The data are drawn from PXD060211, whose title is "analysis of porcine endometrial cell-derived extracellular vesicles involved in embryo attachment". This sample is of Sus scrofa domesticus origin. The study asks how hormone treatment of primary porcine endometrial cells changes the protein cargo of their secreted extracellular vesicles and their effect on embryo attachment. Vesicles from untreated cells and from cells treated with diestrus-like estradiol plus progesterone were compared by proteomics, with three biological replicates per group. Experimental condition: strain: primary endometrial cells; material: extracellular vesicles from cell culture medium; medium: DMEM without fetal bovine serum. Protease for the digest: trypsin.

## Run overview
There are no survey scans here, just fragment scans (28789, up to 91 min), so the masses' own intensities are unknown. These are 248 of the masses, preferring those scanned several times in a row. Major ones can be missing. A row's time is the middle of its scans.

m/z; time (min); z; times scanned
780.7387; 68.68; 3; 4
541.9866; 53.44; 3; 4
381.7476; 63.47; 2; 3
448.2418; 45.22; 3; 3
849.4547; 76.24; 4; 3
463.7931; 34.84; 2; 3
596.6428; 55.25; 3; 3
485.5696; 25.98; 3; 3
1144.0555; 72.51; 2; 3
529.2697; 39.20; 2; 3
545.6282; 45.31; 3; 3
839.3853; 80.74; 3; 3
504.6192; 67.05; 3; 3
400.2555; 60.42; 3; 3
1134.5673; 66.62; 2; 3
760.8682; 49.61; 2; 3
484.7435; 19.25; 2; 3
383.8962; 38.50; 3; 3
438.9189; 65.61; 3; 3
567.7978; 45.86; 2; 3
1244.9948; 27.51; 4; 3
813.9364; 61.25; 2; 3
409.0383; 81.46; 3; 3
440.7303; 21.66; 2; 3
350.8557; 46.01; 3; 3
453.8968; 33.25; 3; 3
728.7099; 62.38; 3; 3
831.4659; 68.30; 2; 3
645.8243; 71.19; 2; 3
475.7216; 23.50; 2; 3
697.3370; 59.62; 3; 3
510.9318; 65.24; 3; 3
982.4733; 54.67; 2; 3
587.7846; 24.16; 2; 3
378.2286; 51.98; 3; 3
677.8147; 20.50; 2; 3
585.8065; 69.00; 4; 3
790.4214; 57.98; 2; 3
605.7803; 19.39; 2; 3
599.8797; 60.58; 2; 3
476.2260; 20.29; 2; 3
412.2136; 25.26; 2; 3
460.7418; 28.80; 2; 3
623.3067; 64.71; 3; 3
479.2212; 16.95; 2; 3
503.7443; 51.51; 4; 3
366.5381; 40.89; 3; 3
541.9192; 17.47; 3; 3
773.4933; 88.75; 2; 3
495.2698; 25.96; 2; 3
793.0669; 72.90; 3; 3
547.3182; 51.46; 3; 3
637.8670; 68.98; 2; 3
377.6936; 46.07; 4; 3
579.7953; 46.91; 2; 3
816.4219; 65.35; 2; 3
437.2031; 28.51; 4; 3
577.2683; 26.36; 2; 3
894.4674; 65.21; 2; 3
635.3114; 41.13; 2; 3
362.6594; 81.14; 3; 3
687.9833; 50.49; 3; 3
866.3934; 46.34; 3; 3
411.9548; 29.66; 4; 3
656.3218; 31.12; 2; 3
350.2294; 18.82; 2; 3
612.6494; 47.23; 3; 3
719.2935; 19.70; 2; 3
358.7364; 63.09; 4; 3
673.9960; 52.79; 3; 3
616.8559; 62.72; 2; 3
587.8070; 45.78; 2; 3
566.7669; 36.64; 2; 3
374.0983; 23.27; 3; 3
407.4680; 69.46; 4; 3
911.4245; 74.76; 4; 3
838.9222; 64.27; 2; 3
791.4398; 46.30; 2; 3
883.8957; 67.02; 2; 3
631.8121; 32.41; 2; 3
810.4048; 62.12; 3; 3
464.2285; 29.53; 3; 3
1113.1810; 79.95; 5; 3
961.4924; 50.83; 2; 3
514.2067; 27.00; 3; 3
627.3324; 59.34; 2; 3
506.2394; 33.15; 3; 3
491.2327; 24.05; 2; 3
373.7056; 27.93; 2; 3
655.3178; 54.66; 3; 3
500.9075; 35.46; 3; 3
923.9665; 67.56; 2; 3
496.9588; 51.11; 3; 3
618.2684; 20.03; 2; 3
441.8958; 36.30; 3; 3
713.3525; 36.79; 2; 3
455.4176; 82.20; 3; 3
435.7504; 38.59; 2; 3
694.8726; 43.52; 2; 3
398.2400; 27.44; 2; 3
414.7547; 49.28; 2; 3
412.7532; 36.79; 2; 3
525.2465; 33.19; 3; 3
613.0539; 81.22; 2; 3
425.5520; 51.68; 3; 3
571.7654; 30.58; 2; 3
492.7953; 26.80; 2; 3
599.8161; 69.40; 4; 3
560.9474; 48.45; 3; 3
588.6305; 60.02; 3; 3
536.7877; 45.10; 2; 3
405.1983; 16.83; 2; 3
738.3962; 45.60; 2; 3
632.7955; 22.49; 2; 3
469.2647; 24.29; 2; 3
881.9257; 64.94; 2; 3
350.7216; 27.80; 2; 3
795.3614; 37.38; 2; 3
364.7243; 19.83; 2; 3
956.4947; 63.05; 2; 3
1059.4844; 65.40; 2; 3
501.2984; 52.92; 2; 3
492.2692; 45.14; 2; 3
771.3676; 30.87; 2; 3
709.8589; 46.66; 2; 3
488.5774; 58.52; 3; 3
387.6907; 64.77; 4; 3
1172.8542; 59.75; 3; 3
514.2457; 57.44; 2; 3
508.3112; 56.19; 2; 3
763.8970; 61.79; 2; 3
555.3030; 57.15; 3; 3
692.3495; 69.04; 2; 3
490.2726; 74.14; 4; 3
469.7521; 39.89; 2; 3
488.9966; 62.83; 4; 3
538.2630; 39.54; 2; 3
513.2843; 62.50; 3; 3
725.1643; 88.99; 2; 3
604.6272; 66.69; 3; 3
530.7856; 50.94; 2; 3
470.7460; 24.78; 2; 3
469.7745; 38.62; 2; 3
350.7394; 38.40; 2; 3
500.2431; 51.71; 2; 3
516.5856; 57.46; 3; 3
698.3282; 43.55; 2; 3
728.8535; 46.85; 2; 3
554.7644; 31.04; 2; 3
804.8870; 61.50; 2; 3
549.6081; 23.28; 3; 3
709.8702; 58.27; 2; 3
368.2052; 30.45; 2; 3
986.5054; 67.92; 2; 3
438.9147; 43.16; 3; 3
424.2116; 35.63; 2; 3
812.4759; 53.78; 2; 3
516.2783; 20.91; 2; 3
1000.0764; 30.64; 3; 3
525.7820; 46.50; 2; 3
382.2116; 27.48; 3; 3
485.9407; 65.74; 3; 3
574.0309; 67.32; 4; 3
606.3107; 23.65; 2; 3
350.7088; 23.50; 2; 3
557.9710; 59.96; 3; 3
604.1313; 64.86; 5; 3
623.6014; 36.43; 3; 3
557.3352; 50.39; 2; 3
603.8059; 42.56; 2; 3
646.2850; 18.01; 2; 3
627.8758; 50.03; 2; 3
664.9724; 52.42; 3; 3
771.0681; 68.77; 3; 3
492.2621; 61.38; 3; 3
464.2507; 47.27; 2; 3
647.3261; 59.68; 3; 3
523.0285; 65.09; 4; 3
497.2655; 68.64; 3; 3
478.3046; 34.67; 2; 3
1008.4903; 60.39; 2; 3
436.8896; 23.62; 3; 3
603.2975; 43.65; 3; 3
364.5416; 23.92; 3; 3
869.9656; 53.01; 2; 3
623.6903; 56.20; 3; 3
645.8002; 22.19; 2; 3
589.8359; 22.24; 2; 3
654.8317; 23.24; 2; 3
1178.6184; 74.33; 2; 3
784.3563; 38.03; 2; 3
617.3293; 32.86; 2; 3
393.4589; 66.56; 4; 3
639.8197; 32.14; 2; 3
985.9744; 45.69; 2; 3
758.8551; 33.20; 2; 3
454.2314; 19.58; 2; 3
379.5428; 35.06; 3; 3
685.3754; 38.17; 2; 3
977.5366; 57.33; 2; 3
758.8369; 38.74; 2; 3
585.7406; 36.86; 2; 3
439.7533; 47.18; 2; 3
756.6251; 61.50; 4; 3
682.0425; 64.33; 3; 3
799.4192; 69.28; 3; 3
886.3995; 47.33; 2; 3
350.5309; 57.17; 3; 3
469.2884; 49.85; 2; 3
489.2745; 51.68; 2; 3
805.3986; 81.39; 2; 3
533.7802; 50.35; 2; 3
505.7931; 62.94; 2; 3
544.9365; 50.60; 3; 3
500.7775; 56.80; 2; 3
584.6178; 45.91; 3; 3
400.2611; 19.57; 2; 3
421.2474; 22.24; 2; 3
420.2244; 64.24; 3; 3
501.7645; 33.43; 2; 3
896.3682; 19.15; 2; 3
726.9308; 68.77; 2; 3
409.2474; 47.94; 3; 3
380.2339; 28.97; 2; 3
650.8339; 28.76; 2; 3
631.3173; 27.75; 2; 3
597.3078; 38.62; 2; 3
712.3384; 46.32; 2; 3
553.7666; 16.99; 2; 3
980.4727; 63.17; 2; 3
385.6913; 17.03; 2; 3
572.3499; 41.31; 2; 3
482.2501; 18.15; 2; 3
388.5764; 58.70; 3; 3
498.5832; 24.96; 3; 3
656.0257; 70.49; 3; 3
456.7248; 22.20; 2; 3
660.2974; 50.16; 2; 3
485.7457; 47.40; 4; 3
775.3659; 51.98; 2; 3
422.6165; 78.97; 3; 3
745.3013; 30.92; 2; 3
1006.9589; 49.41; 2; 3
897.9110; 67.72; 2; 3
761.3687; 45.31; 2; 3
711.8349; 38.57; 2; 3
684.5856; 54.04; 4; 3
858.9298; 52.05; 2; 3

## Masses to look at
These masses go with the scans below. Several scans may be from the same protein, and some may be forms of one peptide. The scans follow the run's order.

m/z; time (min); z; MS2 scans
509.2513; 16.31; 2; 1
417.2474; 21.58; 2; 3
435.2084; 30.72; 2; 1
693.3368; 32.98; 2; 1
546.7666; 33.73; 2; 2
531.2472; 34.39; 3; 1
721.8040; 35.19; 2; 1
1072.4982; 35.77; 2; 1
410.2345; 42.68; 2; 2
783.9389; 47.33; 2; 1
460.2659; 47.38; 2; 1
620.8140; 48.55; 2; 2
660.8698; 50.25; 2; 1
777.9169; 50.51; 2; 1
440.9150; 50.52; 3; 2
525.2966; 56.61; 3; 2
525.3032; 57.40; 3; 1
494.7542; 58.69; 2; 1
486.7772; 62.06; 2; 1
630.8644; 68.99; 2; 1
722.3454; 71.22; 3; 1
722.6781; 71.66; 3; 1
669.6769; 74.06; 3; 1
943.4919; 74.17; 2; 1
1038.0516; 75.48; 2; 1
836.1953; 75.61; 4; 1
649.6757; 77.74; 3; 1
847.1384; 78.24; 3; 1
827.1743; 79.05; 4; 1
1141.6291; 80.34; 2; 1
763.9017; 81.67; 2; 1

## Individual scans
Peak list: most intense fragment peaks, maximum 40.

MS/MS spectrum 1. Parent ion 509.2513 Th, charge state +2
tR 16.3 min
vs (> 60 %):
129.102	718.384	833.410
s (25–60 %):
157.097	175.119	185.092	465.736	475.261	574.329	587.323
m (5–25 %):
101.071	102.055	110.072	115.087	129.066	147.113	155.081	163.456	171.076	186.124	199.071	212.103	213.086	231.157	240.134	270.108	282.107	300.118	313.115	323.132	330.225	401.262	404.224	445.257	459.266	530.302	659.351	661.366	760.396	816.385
Matched peaks: 101.071 is immonium Q | 157.097 is a2 | 175.119 is y1 | 185.092 is b2 | 213.086 is internal PD | 270.108 is internal PDG | 282.107 is b3-H2O | 300.118 is b3 | 404.224 is y3 | 465.736 is y9²⁺ | 475.261 is y4 | 574.329 is y5 | 661.366 is y6 | 718.384 is y7 | 816.385 is y8-NH3 | 833.410 is y8
Suggested sequence: SPDGSVATQR
Certainty: 0.99
Competing matches: nothing close

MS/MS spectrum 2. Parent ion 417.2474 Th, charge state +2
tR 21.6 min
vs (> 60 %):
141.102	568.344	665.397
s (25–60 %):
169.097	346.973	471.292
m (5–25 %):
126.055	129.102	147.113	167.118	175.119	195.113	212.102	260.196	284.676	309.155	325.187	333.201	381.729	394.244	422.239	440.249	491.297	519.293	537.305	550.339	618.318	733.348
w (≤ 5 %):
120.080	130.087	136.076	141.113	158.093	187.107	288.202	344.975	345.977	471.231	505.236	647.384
Matched peaks: 129.102 is y1-H2O | 130.087 is y1-NH3 | 141.102 is a2 | 147.113 is y1 | 167.118 is internal PP-CO | 169.097 is b2 | 195.113 is internal PP | 212.102 is internal PN | 260.196 is y2 | 284.676 is y5²⁺ | 309.155 is internal PPN | 325.187 is internal PNL | 333.201 is y6²⁺ | 381.729 is y7²⁺ | 422.239 is internal PPNL | 471.292 is y4 | 519.293 is internal PPPNL | 568.344 is y5 | 665.397 is y6
Suggested sequence: APPPPNLK
Certainty: 0.99
Competing matches: nothing close

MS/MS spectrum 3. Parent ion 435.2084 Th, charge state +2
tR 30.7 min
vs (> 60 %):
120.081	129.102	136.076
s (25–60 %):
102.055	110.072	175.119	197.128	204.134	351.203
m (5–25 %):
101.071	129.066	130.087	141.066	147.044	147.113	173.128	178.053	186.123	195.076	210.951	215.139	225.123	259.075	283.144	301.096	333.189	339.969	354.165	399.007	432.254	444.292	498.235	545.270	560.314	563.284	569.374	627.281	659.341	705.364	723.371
Matched peaks: 102.055 is a1 | 120.081 is immonium F | 129.102 is y1-H2O | 130.087 is y1-NH3 | 147.113 is y1 | 186.123 is y2-H2O | 204.134 is y2 | 215.139 is a2 | 225.123 is b2-H2O | 333.189 is y3-H2O | 351.203 is y3 | 354.165 is b3-H2O | 498.235 is y4 | 563.284 is y5-CH4SO | 627.281 is y5
Suggested sequence: ELEM[Oxidation]FGK
Certainty: 0.99
Competing matches: nothing close

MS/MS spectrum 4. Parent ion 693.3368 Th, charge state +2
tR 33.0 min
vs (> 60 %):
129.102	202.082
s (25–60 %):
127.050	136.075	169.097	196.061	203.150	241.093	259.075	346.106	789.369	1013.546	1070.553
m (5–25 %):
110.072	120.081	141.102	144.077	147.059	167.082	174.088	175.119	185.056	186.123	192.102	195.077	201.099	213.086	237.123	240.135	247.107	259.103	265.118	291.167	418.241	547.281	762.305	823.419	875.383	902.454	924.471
Matched peaks: 174.088 is a2 | 185.056 is b2-NH3 | 186.123 is y2-H2O | 202.082 is b2 | 789.369 is y7 | 902.454 is y8 | 1070.553 is y10
Suggested sequence: NSNPALNDNLEKG
Certainty: 0.85
Competing matches: nothing close

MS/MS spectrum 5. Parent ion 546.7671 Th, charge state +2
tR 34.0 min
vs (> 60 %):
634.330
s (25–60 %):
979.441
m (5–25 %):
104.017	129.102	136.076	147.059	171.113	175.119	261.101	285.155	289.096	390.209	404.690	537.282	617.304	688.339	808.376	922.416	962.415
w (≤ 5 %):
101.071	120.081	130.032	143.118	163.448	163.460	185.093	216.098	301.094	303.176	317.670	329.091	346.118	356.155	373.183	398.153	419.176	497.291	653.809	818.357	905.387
Matched peaks: 101.071 is immonium Q | 120.081 is immonium F | 143.118 is a2 | 171.113 is b2 | 175.119 is y1 | 216.098 is internal SQ | 261.101 is internal NC[+71.0371]-CO | 285.155 is b3 | 289.096 is internal NC[+71.0371] | 303.176 is y2 | 317.670 is y5²⁺ | 346.118 is internal GNC[+71.0371] | 373.183 is y3-NH3 | 390.209 is y3 | 404.690 is y6²⁺ | 419.176 is internal C[+71.0371]PF | 537.282 is y4 | 617.304 is y5-NH3 | 634.330 is y5 | 808.376 is y6 | 905.387 is y7-NH3 | 922.416 is y7 | 962.415 is y8-NH3 | 979.441 is y8
Suggested sequence: IGNC[+71.0371]PFSQR
Certainty: 0.90
Competing matches: nothing close

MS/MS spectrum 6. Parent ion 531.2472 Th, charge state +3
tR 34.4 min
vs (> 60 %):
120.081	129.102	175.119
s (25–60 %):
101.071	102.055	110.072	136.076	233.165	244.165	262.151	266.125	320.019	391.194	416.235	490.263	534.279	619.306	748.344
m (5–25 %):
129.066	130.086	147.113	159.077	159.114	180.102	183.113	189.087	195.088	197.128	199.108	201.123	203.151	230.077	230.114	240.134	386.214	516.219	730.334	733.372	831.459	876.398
Matched peaks: 102.055 is immonium E | 110.072 is immonium H | 136.076 is immonium Y | 175.119 is y1 | 195.088 is b2 | 230.114 is internal TGA | 262.151 is y2 | 266.125 is b3 | 391.194 is y3 | 490.263 is y4 | 516.219 is b5 | 619.306 is y5 | 730.334 is y6-H2O | 748.344 is y6 | 876.398 is y8
Suggested sequence: GHAYSVTGAEEVESR
Certainty: 0.90
Competing matches: nothing close

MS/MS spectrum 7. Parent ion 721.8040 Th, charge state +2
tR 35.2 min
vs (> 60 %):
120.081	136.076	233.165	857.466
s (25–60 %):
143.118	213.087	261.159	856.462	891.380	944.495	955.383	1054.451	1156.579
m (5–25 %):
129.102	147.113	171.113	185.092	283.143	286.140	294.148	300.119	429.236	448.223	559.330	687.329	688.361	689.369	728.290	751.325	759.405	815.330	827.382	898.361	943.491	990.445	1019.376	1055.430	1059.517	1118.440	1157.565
Matched peaks: 120.081 is immonium F | 129.102 is y1-H2O | 136.076 is immonium Y | 147.113 is y1 | 233.165 is a2 | 261.159 is b2 | 728.290 is y6 | 815.330 is y7 | 898.361 is y8-CH4SO | 955.383 is y9-CH4SO | 1019.376 is y9
Suggested sequence: LFYGM[Oxidation]SSEM[Dioxidation]AMK
Certainty: 0.20
Competing matches: LFYGM[Oxidation]SSEMAM[Dioxidation]K 0.15

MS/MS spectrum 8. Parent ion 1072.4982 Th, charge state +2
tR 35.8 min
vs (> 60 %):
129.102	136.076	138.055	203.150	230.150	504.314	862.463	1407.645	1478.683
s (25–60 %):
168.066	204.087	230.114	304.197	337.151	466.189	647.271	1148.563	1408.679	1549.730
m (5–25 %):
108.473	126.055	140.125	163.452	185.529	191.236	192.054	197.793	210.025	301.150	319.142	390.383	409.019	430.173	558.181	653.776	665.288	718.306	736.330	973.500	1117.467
Matched peaks: 129.102 is y1-H2O | 136.076 is immonium Y | 1407.645 is y11
Suggested sequence: KSWM[+15.9949]EGLTLQDYSEHC[+71.0371]K as its M+2 isotope
Certainty: 0.40
Competing matches: GGSYTQAAGSDSDQGSDVSLIK as its M+1 isotope 0.20

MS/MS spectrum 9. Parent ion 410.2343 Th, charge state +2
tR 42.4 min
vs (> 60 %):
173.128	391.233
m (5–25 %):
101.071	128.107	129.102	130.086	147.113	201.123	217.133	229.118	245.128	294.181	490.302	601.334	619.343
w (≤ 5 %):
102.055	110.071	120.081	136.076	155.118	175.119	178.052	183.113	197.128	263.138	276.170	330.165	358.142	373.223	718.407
Matched peaks: 102.055 is immonium E | 120.081 is immonium F | 129.102 is y1-H2O | 130.086 is y1-NH3 | 147.113 is y1 | 173.128 is a2 | 183.113 is b2-H2O | 197.128 is internal VP | 201.123 is b2 | 217.133 is internal PF-CO | 229.118 is internal VE | 245.128 is internal PF | 276.170 is y2-H2O | 294.181 is y2 | 330.165 is b3 | 373.223 is y3-H2O | 391.233 is y3 | 490.302 is y4 | 601.334 is y5-H2O | 619.343 is y5 | 718.407 is y6
Suggested sequence: TVEVPFK
Certainty: 0.99
Competing matches: nothing close

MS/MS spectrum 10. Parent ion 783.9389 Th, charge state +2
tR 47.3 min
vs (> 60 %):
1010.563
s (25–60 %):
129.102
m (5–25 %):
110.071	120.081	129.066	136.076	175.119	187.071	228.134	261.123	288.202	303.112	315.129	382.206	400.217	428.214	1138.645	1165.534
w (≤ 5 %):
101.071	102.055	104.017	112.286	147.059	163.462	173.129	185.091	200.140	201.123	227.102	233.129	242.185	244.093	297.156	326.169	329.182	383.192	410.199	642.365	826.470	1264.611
Matched peaks: 101.071 is a2 | 102.055 is immonium E | 129.066 is b2 | 175.119 is y1 | 185.091 is internal PS | 187.071 is internal GE | 242.185 is internal LK | 244.093 is internal GEG | 288.202 is y2 | 297.156 is internal PAQ | 315.129 is b4 | 400.217 is y3-NH3 | 410.199 is b5-H2O | 428.214 is b5 | 826.470 is y7 | 1010.563 is y9 | 1138.645 is y10
Suggested sequence: AGEGLKPSPAQLELR as its M+1 isotope
Certainty: 0.99
Competing matches: nothing close

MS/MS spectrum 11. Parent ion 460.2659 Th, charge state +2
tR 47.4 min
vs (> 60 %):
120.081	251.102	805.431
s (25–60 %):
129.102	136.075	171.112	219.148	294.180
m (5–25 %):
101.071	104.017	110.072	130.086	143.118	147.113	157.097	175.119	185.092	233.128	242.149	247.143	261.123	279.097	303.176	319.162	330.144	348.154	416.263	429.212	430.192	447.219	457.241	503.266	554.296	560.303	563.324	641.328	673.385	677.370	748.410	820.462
Matched peaks: 101.071 is immonium Q | 120.081 is immonium F | 129.102 is y1-H2O | 130.086 is y1-NH3 | 147.113 is y1 | 219.148 is a2 | 247.143 is b2 | 319.162 is y3 | 429.212 is y4-H2O | 430.192 is y4-NH3 | 447.219 is y4 | 560.303 is y5 | 673.385 is y6 | 820.462 is y7
Suggested sequence: VFLIQGDK
Certainty: 0.99
Competing matches: nothing close

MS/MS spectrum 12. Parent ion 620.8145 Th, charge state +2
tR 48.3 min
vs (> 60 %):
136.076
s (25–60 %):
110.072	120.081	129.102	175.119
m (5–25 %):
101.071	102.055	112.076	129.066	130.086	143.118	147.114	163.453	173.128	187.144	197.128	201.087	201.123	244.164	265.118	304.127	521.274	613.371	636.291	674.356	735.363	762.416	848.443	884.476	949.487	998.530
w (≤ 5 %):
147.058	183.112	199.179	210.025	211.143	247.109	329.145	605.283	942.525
Matched peaks: 101.071 is a2 | 129.066 is b2 | 129.102 is y1-H2O | 130.086 is y1-NH3 | 136.076 is immonium Y | 147.114 is y1 | 244.164 is y2 | 265.118 is internal YT | 329.145 is internal VDN | 521.274 is y4 | 636.291 is y5 | 735.363 is y6 | 848.443 is y7 | 949.487 is y8
Suggested sequence: AGYTLVDNYPK
Certainty: 0.99
Competing matches: nothing close

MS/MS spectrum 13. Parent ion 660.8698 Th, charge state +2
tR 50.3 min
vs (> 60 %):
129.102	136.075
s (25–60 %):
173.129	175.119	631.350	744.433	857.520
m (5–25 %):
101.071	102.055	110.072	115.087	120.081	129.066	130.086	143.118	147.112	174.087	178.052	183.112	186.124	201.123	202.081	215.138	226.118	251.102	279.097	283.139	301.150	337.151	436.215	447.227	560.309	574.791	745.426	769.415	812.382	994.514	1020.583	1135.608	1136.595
Matched peaks: 101.071 is immonium Q | 136.075 is immonium Y | 175.119 is y1 | 186.124 is b2 | 251.102 is internal DY-CO | 279.097 is internal DY | 283.139 is b3-H2O | 301.150 is b3 | 447.227 is y4 | 560.309 is y5 | 631.350 is y6 | 744.433 is y7 | 857.520 is y8 | 1020.583 is y9 | 1135.608 is y10
Suggested sequence: GKDYLIALGSQR
Certainty: 0.99
Competing matches: nothing close

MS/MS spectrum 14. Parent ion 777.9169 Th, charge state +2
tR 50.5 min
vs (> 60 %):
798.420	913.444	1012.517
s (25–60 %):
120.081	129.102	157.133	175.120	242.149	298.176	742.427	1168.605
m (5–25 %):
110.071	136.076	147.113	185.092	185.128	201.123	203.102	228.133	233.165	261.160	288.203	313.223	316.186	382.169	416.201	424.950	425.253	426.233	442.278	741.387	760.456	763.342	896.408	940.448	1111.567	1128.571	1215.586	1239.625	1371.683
Matched peaks: 157.133 is internal LA-CO | 175.120 is y1 | 185.092 is b2-H2O | 185.128 is internal LA | 203.102 is b2 | 228.133 is internal AGV | 242.149 is internal LAG | 288.203 is y2 | 298.176 is b3-H2O | 316.186 is b3 | 425.253 is y4-NH3 | 426.233 is b5-H2O | 442.278 is y4 | 741.387 is y7 | 798.420 is y8 | 896.408 is y9-NH3 | 913.444 is y9 | 1012.517 is y10 | 1111.567 is y11 | 1168.605 is y12 | 1239.625 is y13
Suggested sequence: TTLAGVVN[Deamidated]GANNPGIR
Certainty: 0.99
Competing matches: nothing close

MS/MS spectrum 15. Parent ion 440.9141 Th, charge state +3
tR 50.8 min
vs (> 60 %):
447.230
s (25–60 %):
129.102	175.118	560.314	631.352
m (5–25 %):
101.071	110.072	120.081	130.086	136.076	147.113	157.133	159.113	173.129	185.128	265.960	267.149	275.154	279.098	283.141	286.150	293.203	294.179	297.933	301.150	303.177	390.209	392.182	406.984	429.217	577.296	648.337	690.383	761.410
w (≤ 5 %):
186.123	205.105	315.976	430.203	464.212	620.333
The same neutral mass as scan 13, at another charge. Shared peaks include scan 13's b2, b3, y1, y4, y5 and y6.
Matched peaks: 101.071 is immonium Q | 136.076 is immonium Y | 157.133 is internal IA-CO | 175.118 is y1 | 185.128 is internal IA | 186.123 is b2 | 279.098 is internal DY | 283.141 is b3-H2O | 286.150 is y2-NH3 | 301.150 is b3 | 303.177 is y2 | 390.209 is y3 | 392.182 is internal DYL | 429.217 is y4-H2O | 430.203 is y4-NH3 | 447.230 is y4 | 464.212 is b4 | 560.314 is y5 | 577.296 is b5 | 631.352 is y6 | 690.383 is b6
Suggested sequence: GKDYLIALGSQR
Certainty: 0.99
Competing matches: nothing close

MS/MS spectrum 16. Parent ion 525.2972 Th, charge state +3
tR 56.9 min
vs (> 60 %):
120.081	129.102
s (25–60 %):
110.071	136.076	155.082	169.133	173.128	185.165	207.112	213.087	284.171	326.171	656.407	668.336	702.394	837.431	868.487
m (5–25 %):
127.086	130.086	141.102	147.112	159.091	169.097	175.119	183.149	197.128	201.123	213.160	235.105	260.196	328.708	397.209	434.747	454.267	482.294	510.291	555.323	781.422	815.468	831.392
Matched peaks: 129.102 is y1-H2O | 130.086 is y1-NH3 | 141.102 is a2 | 147.112 is y1 | 169.097 is b2 | 328.708 is y5²⁺ | 397.209 is b4 | 434.747 is y7²⁺ | 510.291 is b5 | 656.407 is y5 | 868.487 is y7
Suggested sequence: APLDIPVPDPVK[Propionyl]EK
Certainty: 0.40
Competing matches: nothing close

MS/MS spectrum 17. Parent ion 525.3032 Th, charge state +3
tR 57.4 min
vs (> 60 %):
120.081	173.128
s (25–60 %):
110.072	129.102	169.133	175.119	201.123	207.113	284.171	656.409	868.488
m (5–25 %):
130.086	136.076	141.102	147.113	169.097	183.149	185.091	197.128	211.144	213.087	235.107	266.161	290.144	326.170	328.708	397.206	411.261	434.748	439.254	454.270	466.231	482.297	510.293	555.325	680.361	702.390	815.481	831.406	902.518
Matched peaks: 129.102 is y1-H2O | 130.086 is y1-NH3 | 141.102 is a2 | 147.113 is y1 | 169.097 is b2 | 326.170 is internal PLD | 328.708 is y5²⁺ | 397.206 is b4 | 434.748 is y7²⁺ | 482.297 is a5 | 510.293 is b5 | 656.409 is y5 | 868.488 is y7
Suggested sequence: APLDIPVPDPVK[Propionyl]EK
Certainty: 0.40
Competing matches: nothing close

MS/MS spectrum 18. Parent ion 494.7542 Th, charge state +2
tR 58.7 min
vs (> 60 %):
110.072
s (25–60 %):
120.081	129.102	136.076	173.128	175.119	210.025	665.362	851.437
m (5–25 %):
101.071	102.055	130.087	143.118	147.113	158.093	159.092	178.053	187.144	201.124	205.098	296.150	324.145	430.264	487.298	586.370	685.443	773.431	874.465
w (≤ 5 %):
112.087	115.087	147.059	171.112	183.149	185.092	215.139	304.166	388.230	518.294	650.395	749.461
Matched peaks: 102.055 is immonium E | 110.072 is immonium H | 112.087 is immonium R-NH3 | 120.081 is immonium F | 158.093 is y1-NH3 | 159.092 is immonium W | 175.119 is y1 | 187.144 is internal TL-CO | 215.139 is internal TL | 296.150 is a2 | 304.166 is y2 | 324.145 is b2 | 518.294 is y4 | 665.362 is y5 | 851.437 is y6
Suggested sequence: HWFTLER
Certainty: 0.98
Competing matches: nothing close

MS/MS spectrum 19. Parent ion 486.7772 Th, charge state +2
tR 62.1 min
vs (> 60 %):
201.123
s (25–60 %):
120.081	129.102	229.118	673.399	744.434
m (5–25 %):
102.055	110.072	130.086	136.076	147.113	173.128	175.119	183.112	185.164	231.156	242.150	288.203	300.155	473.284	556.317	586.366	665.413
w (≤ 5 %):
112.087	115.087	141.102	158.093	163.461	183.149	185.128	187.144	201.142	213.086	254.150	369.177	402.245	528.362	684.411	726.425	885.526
Matched peaks: 112.087 is immonium R-NH3 | 158.093 is y1-NH3 | 175.119 is y1 | 185.128 is internal LA | 201.123 is a2 | 229.118 is b2 | 288.203 is y2 | 300.155 is b3 | 369.177 is b4-H2O | 402.245 is y3 | 473.284 is y4 | 586.366 is y5 | 673.399 is y6 | 726.425 is y7-H2O | 744.434 is y7
Suggested sequence: DLASIANLR
Certainty: 0.99
Competing matches: nothing close

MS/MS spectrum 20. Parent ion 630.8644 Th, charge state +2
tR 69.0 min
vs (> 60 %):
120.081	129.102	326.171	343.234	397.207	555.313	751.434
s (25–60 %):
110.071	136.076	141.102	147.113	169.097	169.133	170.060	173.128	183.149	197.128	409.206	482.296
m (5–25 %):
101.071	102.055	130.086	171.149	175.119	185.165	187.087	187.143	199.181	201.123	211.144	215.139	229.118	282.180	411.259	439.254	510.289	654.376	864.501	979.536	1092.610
Matched peaks: 129.102 is y1-H2O | 130.086 is y1-NH3 | 141.102 is a2 | 147.113 is y1 | 169.097 is b2 | 169.133 is internal PV-CO | 183.149 is internal PL-CO | 197.128 is internal PV | 201.123 is internal LD-CO | 211.144 is internal PL | 229.118 is internal LD | 282.180 is b3 | 326.171 is internal PLD | 343.234 is y3 | 397.207 is b4 | 409.206 is internal PVPD | 439.254 is internal PLDI | 482.296 is a5 | 510.289 is b5 | 555.313 is y5 | 654.376 is y6 | 751.434 is y7 | 979.536 is y9 | 1092.610 is y10
Suggested sequence: APLDIPVPDPVK
Certainty: 0.99
Competing matches: nothing close

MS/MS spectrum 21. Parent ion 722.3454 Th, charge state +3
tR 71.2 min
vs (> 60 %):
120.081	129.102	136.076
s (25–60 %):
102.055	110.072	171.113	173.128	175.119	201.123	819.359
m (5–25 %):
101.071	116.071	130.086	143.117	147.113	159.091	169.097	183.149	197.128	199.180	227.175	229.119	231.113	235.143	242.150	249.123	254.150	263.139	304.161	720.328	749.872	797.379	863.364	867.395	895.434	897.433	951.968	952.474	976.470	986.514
Matched peaks: 102.055 is immonium E | 116.071 is y1 | 120.081 is immonium F | 819.359 is b7 | 863.364 is y9 | 976.470 is y10
Suggested sequence: DRPSFSEIANALGDSSADSKP as its M+1 isotope
Certainty: 0.60
Competing matches: nothing close

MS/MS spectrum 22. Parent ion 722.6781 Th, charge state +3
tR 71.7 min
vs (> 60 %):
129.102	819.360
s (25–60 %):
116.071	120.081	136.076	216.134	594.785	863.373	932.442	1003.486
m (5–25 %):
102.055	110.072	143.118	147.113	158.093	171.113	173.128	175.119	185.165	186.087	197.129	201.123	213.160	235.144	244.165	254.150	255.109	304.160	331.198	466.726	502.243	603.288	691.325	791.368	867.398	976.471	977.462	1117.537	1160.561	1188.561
Matched peaks: 102.055 is immonium E | 116.071 is y1 | 120.081 is immonium F | 143.118 is internal LG-CO | 158.093 is internal AN-CO | 171.113 is internal LG | 186.087 is internal AN | 216.134 is internal SK | 244.165 is y2 | 255.109 is b2-NH3 | 331.198 is y3 | 466.726 is b8²⁺ | 502.243 is b9²⁺ | 594.785 is b11²⁺ | 603.288 is b5 | 691.325 is y7 | 791.368 is a7 | 819.360 is b7 | 863.373 is y9 | 932.442 is b8 | 976.471 is y10 | 1003.486 is b9 | 1117.537 is b10 | 1160.561 is a11 | 1188.561 is b11
Suggested sequence: DRPSFSEIANALGDSSADSKP as its M+2 isotope
Certainty: 0.99
Competing matches: nothing close

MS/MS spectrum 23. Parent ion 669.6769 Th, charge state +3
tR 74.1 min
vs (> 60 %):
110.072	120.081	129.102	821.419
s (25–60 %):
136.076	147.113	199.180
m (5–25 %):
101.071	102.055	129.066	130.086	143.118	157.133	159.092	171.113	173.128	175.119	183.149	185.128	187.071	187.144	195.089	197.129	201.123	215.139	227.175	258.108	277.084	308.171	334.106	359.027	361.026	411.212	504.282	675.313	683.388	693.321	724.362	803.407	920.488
Matched peaks: 101.071 is a2 | 102.055 is immonium E | 110.072 is immonium H | 120.081 is immonium F | 129.066 is b2 | 129.102 is y1-H2O | 130.086 is y1-NH3 | 136.076 is immonium Y | 143.118 is internal IG-CO | 147.113 is y1 | 171.113 is internal IG | 187.071 is internal GE | 195.089 is internal GH | 197.129 is internal VP | 199.180 is internal II-CO | 227.175 is internal II | 258.108 is b3 | 277.084 is internal EM[Oxidation] | 308.171 is internal IGH | 334.106 is internal GEM[Oxidation] | 411.212 is y7²⁺ | 675.313 is internal PPGFFE | 724.362 is y6 | 803.407 is y7-H2O | 821.419 is y7 | 920.488 is y8
Suggested sequence: AGEM[Oxidation]VYIIGHVPPGFFEK
Certainty: 0.90
Competing matches: nothing close

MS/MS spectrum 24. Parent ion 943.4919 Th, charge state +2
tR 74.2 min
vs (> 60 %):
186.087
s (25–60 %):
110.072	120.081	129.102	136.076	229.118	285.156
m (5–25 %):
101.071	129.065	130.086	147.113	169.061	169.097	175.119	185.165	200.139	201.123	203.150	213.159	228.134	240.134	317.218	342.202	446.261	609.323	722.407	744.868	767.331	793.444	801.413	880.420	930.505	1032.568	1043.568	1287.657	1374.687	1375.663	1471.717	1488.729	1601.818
Matched peaks: 101.071 is immonium Q | 110.072 is immonium H | 129.102 is y1-H2O | 130.086 is y1-NH3 | 136.076 is immonium Y | 147.113 is y1 | 169.061 is b2-NH3 | 185.165 is internal VL-CO | 186.087 is b2 | 200.139 is internal QV-CO | 213.159 is internal VL | 228.134 is internal QV | 285.156 is b3 | 317.218 is y3 | 446.261 is y4 | 609.323 is y5 | 722.407 is y6 | 744.868 is y13²⁺ | 793.444 is y7 | 801.413 is y14²⁺ | 930.505 is y8 | 1287.657 is y11 | 1374.687 is y12 | 1471.717 is y13-NH3 | 1488.729 is y13 | 1601.818 is y14
Suggested sequence: GQVLNSDELHALYEGLK
Certainty: 0.90
Competing matches: nothing close

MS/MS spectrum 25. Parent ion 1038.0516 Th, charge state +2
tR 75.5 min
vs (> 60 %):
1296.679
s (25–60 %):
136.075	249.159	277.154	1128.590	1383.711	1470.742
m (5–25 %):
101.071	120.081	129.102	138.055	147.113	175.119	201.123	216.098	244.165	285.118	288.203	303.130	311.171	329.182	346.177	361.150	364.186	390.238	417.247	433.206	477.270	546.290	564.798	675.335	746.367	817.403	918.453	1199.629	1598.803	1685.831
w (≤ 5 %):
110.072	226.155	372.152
Matched peaks: 120.081 is immonium F | 129.102 is y1-H2O | 147.113 is y1 | 226.155 is y2-H2O | 244.165 is y2 | 675.335 is b6 | 746.367 is b13²⁺ | 1383.711 is y12-NH3
Suggested sequence: KFLDGNELTLADC[+71.0371]NLLPK
Certainty: 0.60
Competing matches: nothing close

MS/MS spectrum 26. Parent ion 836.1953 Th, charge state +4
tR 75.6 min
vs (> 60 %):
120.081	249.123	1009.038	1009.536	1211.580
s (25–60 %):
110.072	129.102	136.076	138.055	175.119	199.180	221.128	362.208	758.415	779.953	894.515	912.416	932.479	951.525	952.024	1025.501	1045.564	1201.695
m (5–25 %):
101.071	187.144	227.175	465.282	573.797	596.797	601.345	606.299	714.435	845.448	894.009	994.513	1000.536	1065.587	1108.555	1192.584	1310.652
Matched peaks: -
Suggested sequence: unidentified

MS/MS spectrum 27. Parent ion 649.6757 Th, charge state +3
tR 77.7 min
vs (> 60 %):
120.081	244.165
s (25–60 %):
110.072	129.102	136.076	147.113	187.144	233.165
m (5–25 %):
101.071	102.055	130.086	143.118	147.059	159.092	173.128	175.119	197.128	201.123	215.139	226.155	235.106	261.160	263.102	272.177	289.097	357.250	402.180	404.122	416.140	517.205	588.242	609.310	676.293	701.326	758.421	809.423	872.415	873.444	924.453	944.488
Matched peaks: 102.055 is immonium E | 120.081 is immonium F | 129.102 is y1-H2O | 130.086 is y1-NH3 | 147.113 is y1 | 187.144 is internal LT-CO | 197.128 is internal LT-H2O | 215.139 is internal LT | 226.155 is y2-H2O | 233.165 is a2 | 244.165 is y2 | 261.160 is b2 | 289.097 is internal C[+71.0371]N | 357.250 is y3 | 402.180 is internal C[+71.0371]NL | 404.122 is internal DC[+71.0371]N | 416.140 is internal DGNE | 517.205 is internal DC[+71.0371]NL | 676.293 is b6 | 758.421 is y6 | 872.415 is b8-H2O | 873.444 is y7 | 944.488 is y8
Suggested sequence: FLDGNELTLADC[+71.0371]NLLPK
Certainty: 0.90
Competing matches: nothing close

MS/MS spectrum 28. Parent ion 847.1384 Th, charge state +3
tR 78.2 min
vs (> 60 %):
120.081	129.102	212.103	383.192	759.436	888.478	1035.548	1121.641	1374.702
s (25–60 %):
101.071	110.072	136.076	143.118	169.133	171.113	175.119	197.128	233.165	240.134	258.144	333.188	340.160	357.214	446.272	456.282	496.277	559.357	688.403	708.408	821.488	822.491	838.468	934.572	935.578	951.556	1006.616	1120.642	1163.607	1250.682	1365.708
Matched peaks: 101.071 is immonium Q | 120.081 is immonium F | 169.133 is internal VP-CO | 175.119 is y1 | 197.128 is internal VP | 212.103 is internal PN | 240.134 is b2-H2O | 258.144 is b2 | 333.188 is y3 | 340.160 is internal PNQ | 357.214 is b3 | 383.192 is internal PVAD | 446.272 is y4 | 456.282 is b4 | 496.277 is internal PVADI | 559.357 is y5 | 688.403 is y6 | 759.436 is y7 | 838.468 is b8 | 888.478 is y8 | 951.556 is b9 | 1035.548 is y9 | 1163.607 is y10 | 1374.702 is y12
Suggested sequence: EKVVPVADIITPNQFEAELLTGR
Certainty: 0.90
Competing matches: nothing close
Probable co-eluting peptide: GLGTDEDAIISVLAYR, 2+, precursor 846.95. Ions: 171.113 is b2 | 708.408 is y6 | 821.488 is y7 | 934.572 is y8 | 1120.642 is y10

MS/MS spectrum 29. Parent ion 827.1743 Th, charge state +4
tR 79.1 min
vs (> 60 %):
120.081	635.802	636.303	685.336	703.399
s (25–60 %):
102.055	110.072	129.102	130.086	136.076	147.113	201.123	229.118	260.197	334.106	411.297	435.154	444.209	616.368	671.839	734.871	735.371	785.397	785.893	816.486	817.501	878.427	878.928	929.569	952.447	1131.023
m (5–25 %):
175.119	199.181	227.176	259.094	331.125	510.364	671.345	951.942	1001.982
Matched peaks: 102.055 is immonium E | 129.102 is y1-H2O | 130.086 is y1-NH3 | 147.113 is y1 | 260.197 is y2 | 331.125 is internal SGAD | 616.368 is y6 | 703.399 is y7 | 816.486 is y8 | 929.569 is y9
Suggested sequence: NADWMVLSQAGNVVTGEMVEELILSGADIIK as its M+3 isotope
Certainty: 0.55
Competing matches: nothing close

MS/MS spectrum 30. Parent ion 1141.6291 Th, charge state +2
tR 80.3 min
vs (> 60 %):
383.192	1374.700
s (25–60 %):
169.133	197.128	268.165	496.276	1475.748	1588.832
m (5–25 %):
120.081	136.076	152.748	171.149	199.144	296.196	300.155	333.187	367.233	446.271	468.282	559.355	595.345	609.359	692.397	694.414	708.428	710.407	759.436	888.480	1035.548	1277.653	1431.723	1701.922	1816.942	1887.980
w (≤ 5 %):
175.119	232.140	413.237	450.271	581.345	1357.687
Against scan 28, the neutral mass is about 257.15 Da lighter. Recurring here: scan 28's y1, y3, y4, y5, y7, y8, y9 and y12. Shifted by that mass: scan 28's b9 to 694.414 (b7 here).
Matched peaks: 120.081 is immonium F | 169.133 is internal VP-CO | 171.149 is a2 | 175.119 is y1 | 197.128 is internal VP | 199.144 is b2 | 232.140 is y2 | 268.165 is internal PVA | 296.196 is b3 | 300.155 is internal ADI | 333.187 is y3 | 367.233 is internal VPVA | 383.192 is internal PVAD | 413.237 is internal ADII | 446.271 is y4 | 496.276 is internal PVADI | 559.355 is y5 | 609.359 is internal PVADII | 694.414 is b7 | 759.436 is y7 | 888.480 is y8 | 1035.548 is y9 | 1277.653 is y11 | 1374.700 is y12 | 1475.748 is y13 | 1588.832 is y14 | 1701.922 is y15 | 1816.942 is y16 | 1887.980 is y17
Suggested sequence: VVPVADIITPNQFEAELLTGR
Certainty: 0.99
Competing matches: nothing close

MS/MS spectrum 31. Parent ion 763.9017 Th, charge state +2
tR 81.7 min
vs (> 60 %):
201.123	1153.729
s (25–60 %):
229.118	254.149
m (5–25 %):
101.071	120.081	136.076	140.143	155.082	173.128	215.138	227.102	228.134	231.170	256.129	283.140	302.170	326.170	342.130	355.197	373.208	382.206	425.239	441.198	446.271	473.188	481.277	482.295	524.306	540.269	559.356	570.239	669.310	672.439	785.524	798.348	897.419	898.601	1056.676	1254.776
Matched peaks: 101.071 is immonium Q | 201.123 is a2 | 229.118 is b2 | 231.170 is y2 | 326.170 is internal PEV | 342.130 is internal EDP | 425.239 is internal PEVV | 441.198 is internal DPEV | 473.188 is b4 | 524.306 is internal PEVVV | 570.239 is b5 | 798.348 is b7 | 897.419 is b8
Suggested sequence: DIEDPEVVVQATVL
Certainty: 0.90
Competing matches: nothing close
Probable co-eluting peptide: ASITPGTILIILTGR, 2+, precursor 763.47. Ions: 373.208 is b4 | 446.271 is y4 | 559.356 is y5 | 672.439 is y6 | 785.524 is y7 | 1056.676 is y10 | 1153.729 is y11 | 1254.776 is y12

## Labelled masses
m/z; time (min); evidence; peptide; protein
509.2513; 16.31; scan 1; SPDGSVATQR; PDXK
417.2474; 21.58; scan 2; APPPPNLK; CRB3
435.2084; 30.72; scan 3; ELEM[Oxidation]FGK; PTK7
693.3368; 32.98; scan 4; NSNPALNDNLEKG; CLIC1
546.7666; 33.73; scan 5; IGNC[+71.0371]PFSQR; CLIC1
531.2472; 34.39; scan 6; GHAYSVTGAEEVESR; Calpain-2 catalytic subunit (A0A8D1V4E1)
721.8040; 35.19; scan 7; LFYGM[Oxidation]SSEM[Dioxidation]AMK (only a guess); GMPR2, if the peptide is right
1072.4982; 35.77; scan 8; KSWM[+15.9949]EGLTLQDYSEHC[+71.0371]K as its M+2 isotope (only a guess); 26S proteasome non-ATPase regulatory subunit 14 (A0A4X1VNA1), if the peptide is right
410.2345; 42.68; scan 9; TVEVPFK; GMPR2
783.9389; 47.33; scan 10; AGEGLKPSPAQLELR as its M+1 isotope; PDXK
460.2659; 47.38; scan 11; VFLIQGDK; HPX
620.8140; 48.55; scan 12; AGYTLVDNYPK; HPX
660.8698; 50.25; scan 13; GKDYLIALGSQR; PDXK
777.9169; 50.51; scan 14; TTLAGVVN[Deamidated]GANNPGIR; Acid sphingomyelinase-like phosphodiesterase (A0A480YIE4)
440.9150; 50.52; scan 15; GKDYLIALGSQR; PDXK
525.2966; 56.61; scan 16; APLDIPVPDPVK[Propionyl]EK (only a guess); PSME1, if the peptide is right
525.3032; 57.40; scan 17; APLDIPVPDPVK[Propionyl]EK (only a guess); PSME1, if the peptide is right
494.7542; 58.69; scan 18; HWFTLER; ATP6AP1
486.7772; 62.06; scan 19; DLASIANLR; THBS1
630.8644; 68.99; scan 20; APLDIPVPDPVK; PSME1
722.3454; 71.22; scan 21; DRPSFSEIANALGDSSADSKP as its M+1 isotope (uncertain); PTK7, if the peptide is right
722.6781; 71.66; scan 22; DRPSFSEIANALGDSSADSKP as its M+2 isotope; PTK7
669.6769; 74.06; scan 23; AGEM[Oxidation]VYIIGHVPPGFFEK; Acid sphingomyelinase-like phosphodiesterase (A0A480YIE4)
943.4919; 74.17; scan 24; GQVLNSDELHALYEGLK; PDXK
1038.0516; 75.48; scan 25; KFLDGNELTLADC[+71.0371]NLLPK (uncertain); CLIC1, if the peptide is right
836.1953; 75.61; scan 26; unassigned; -
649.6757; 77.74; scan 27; FLDGNELTLADC[+71.0371]NLLPK; CLIC1
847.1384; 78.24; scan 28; EKVVPVADIITPNQFEAELLTGR; PDXK
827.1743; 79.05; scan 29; NADWMVLSQAGNVVTGEMVEELILSGADIIK as its M+3 isotope (uncertain); GMPR2, if the peptide is right
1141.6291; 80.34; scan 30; VVPVADIITPNQFEAELLTGR; PDXK
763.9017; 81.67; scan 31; DIEDPEVVVQATVL; PDXK

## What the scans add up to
- Scans 1, 10, 13, 15, 24, 28, 30 and 31: 7 peptides of Pyridoxal kinase (PDXK, O46560). These scans cover residues 64-80, 148-170, 205-216, 219-228, 288-302 and 309-322 of its 322 residues.
- Scans 3 and 22: 2 peptides of Inactive tyrosine-protein kinase 7 (PTK7, F1RRN0). These scans cover residues 871-877 and 1075-1095 of its 1095 residues. Scan 21 may belong here too.
- Scans 4, 5 and 27: 3 peptides of Chloride intracellular channel protein (CLIC1, A0A0B8S0A2). These scans cover residues 21-29, 120-132 and 167-183 of its 241 residues. Scan 25 may belong here too.
- Scans 11 and 12: 2 peptides of Hemopexin (HPX, P50828). These scans cover residues 110-117 and 326-336 of its 459 residues.
- Scans 14 and 23: 2 peptides of Acid sphingomyelinase-like phosphodiesterase (A0A480YIE4). These scans cover residues 243-260 and 324-339 of its 473 residues.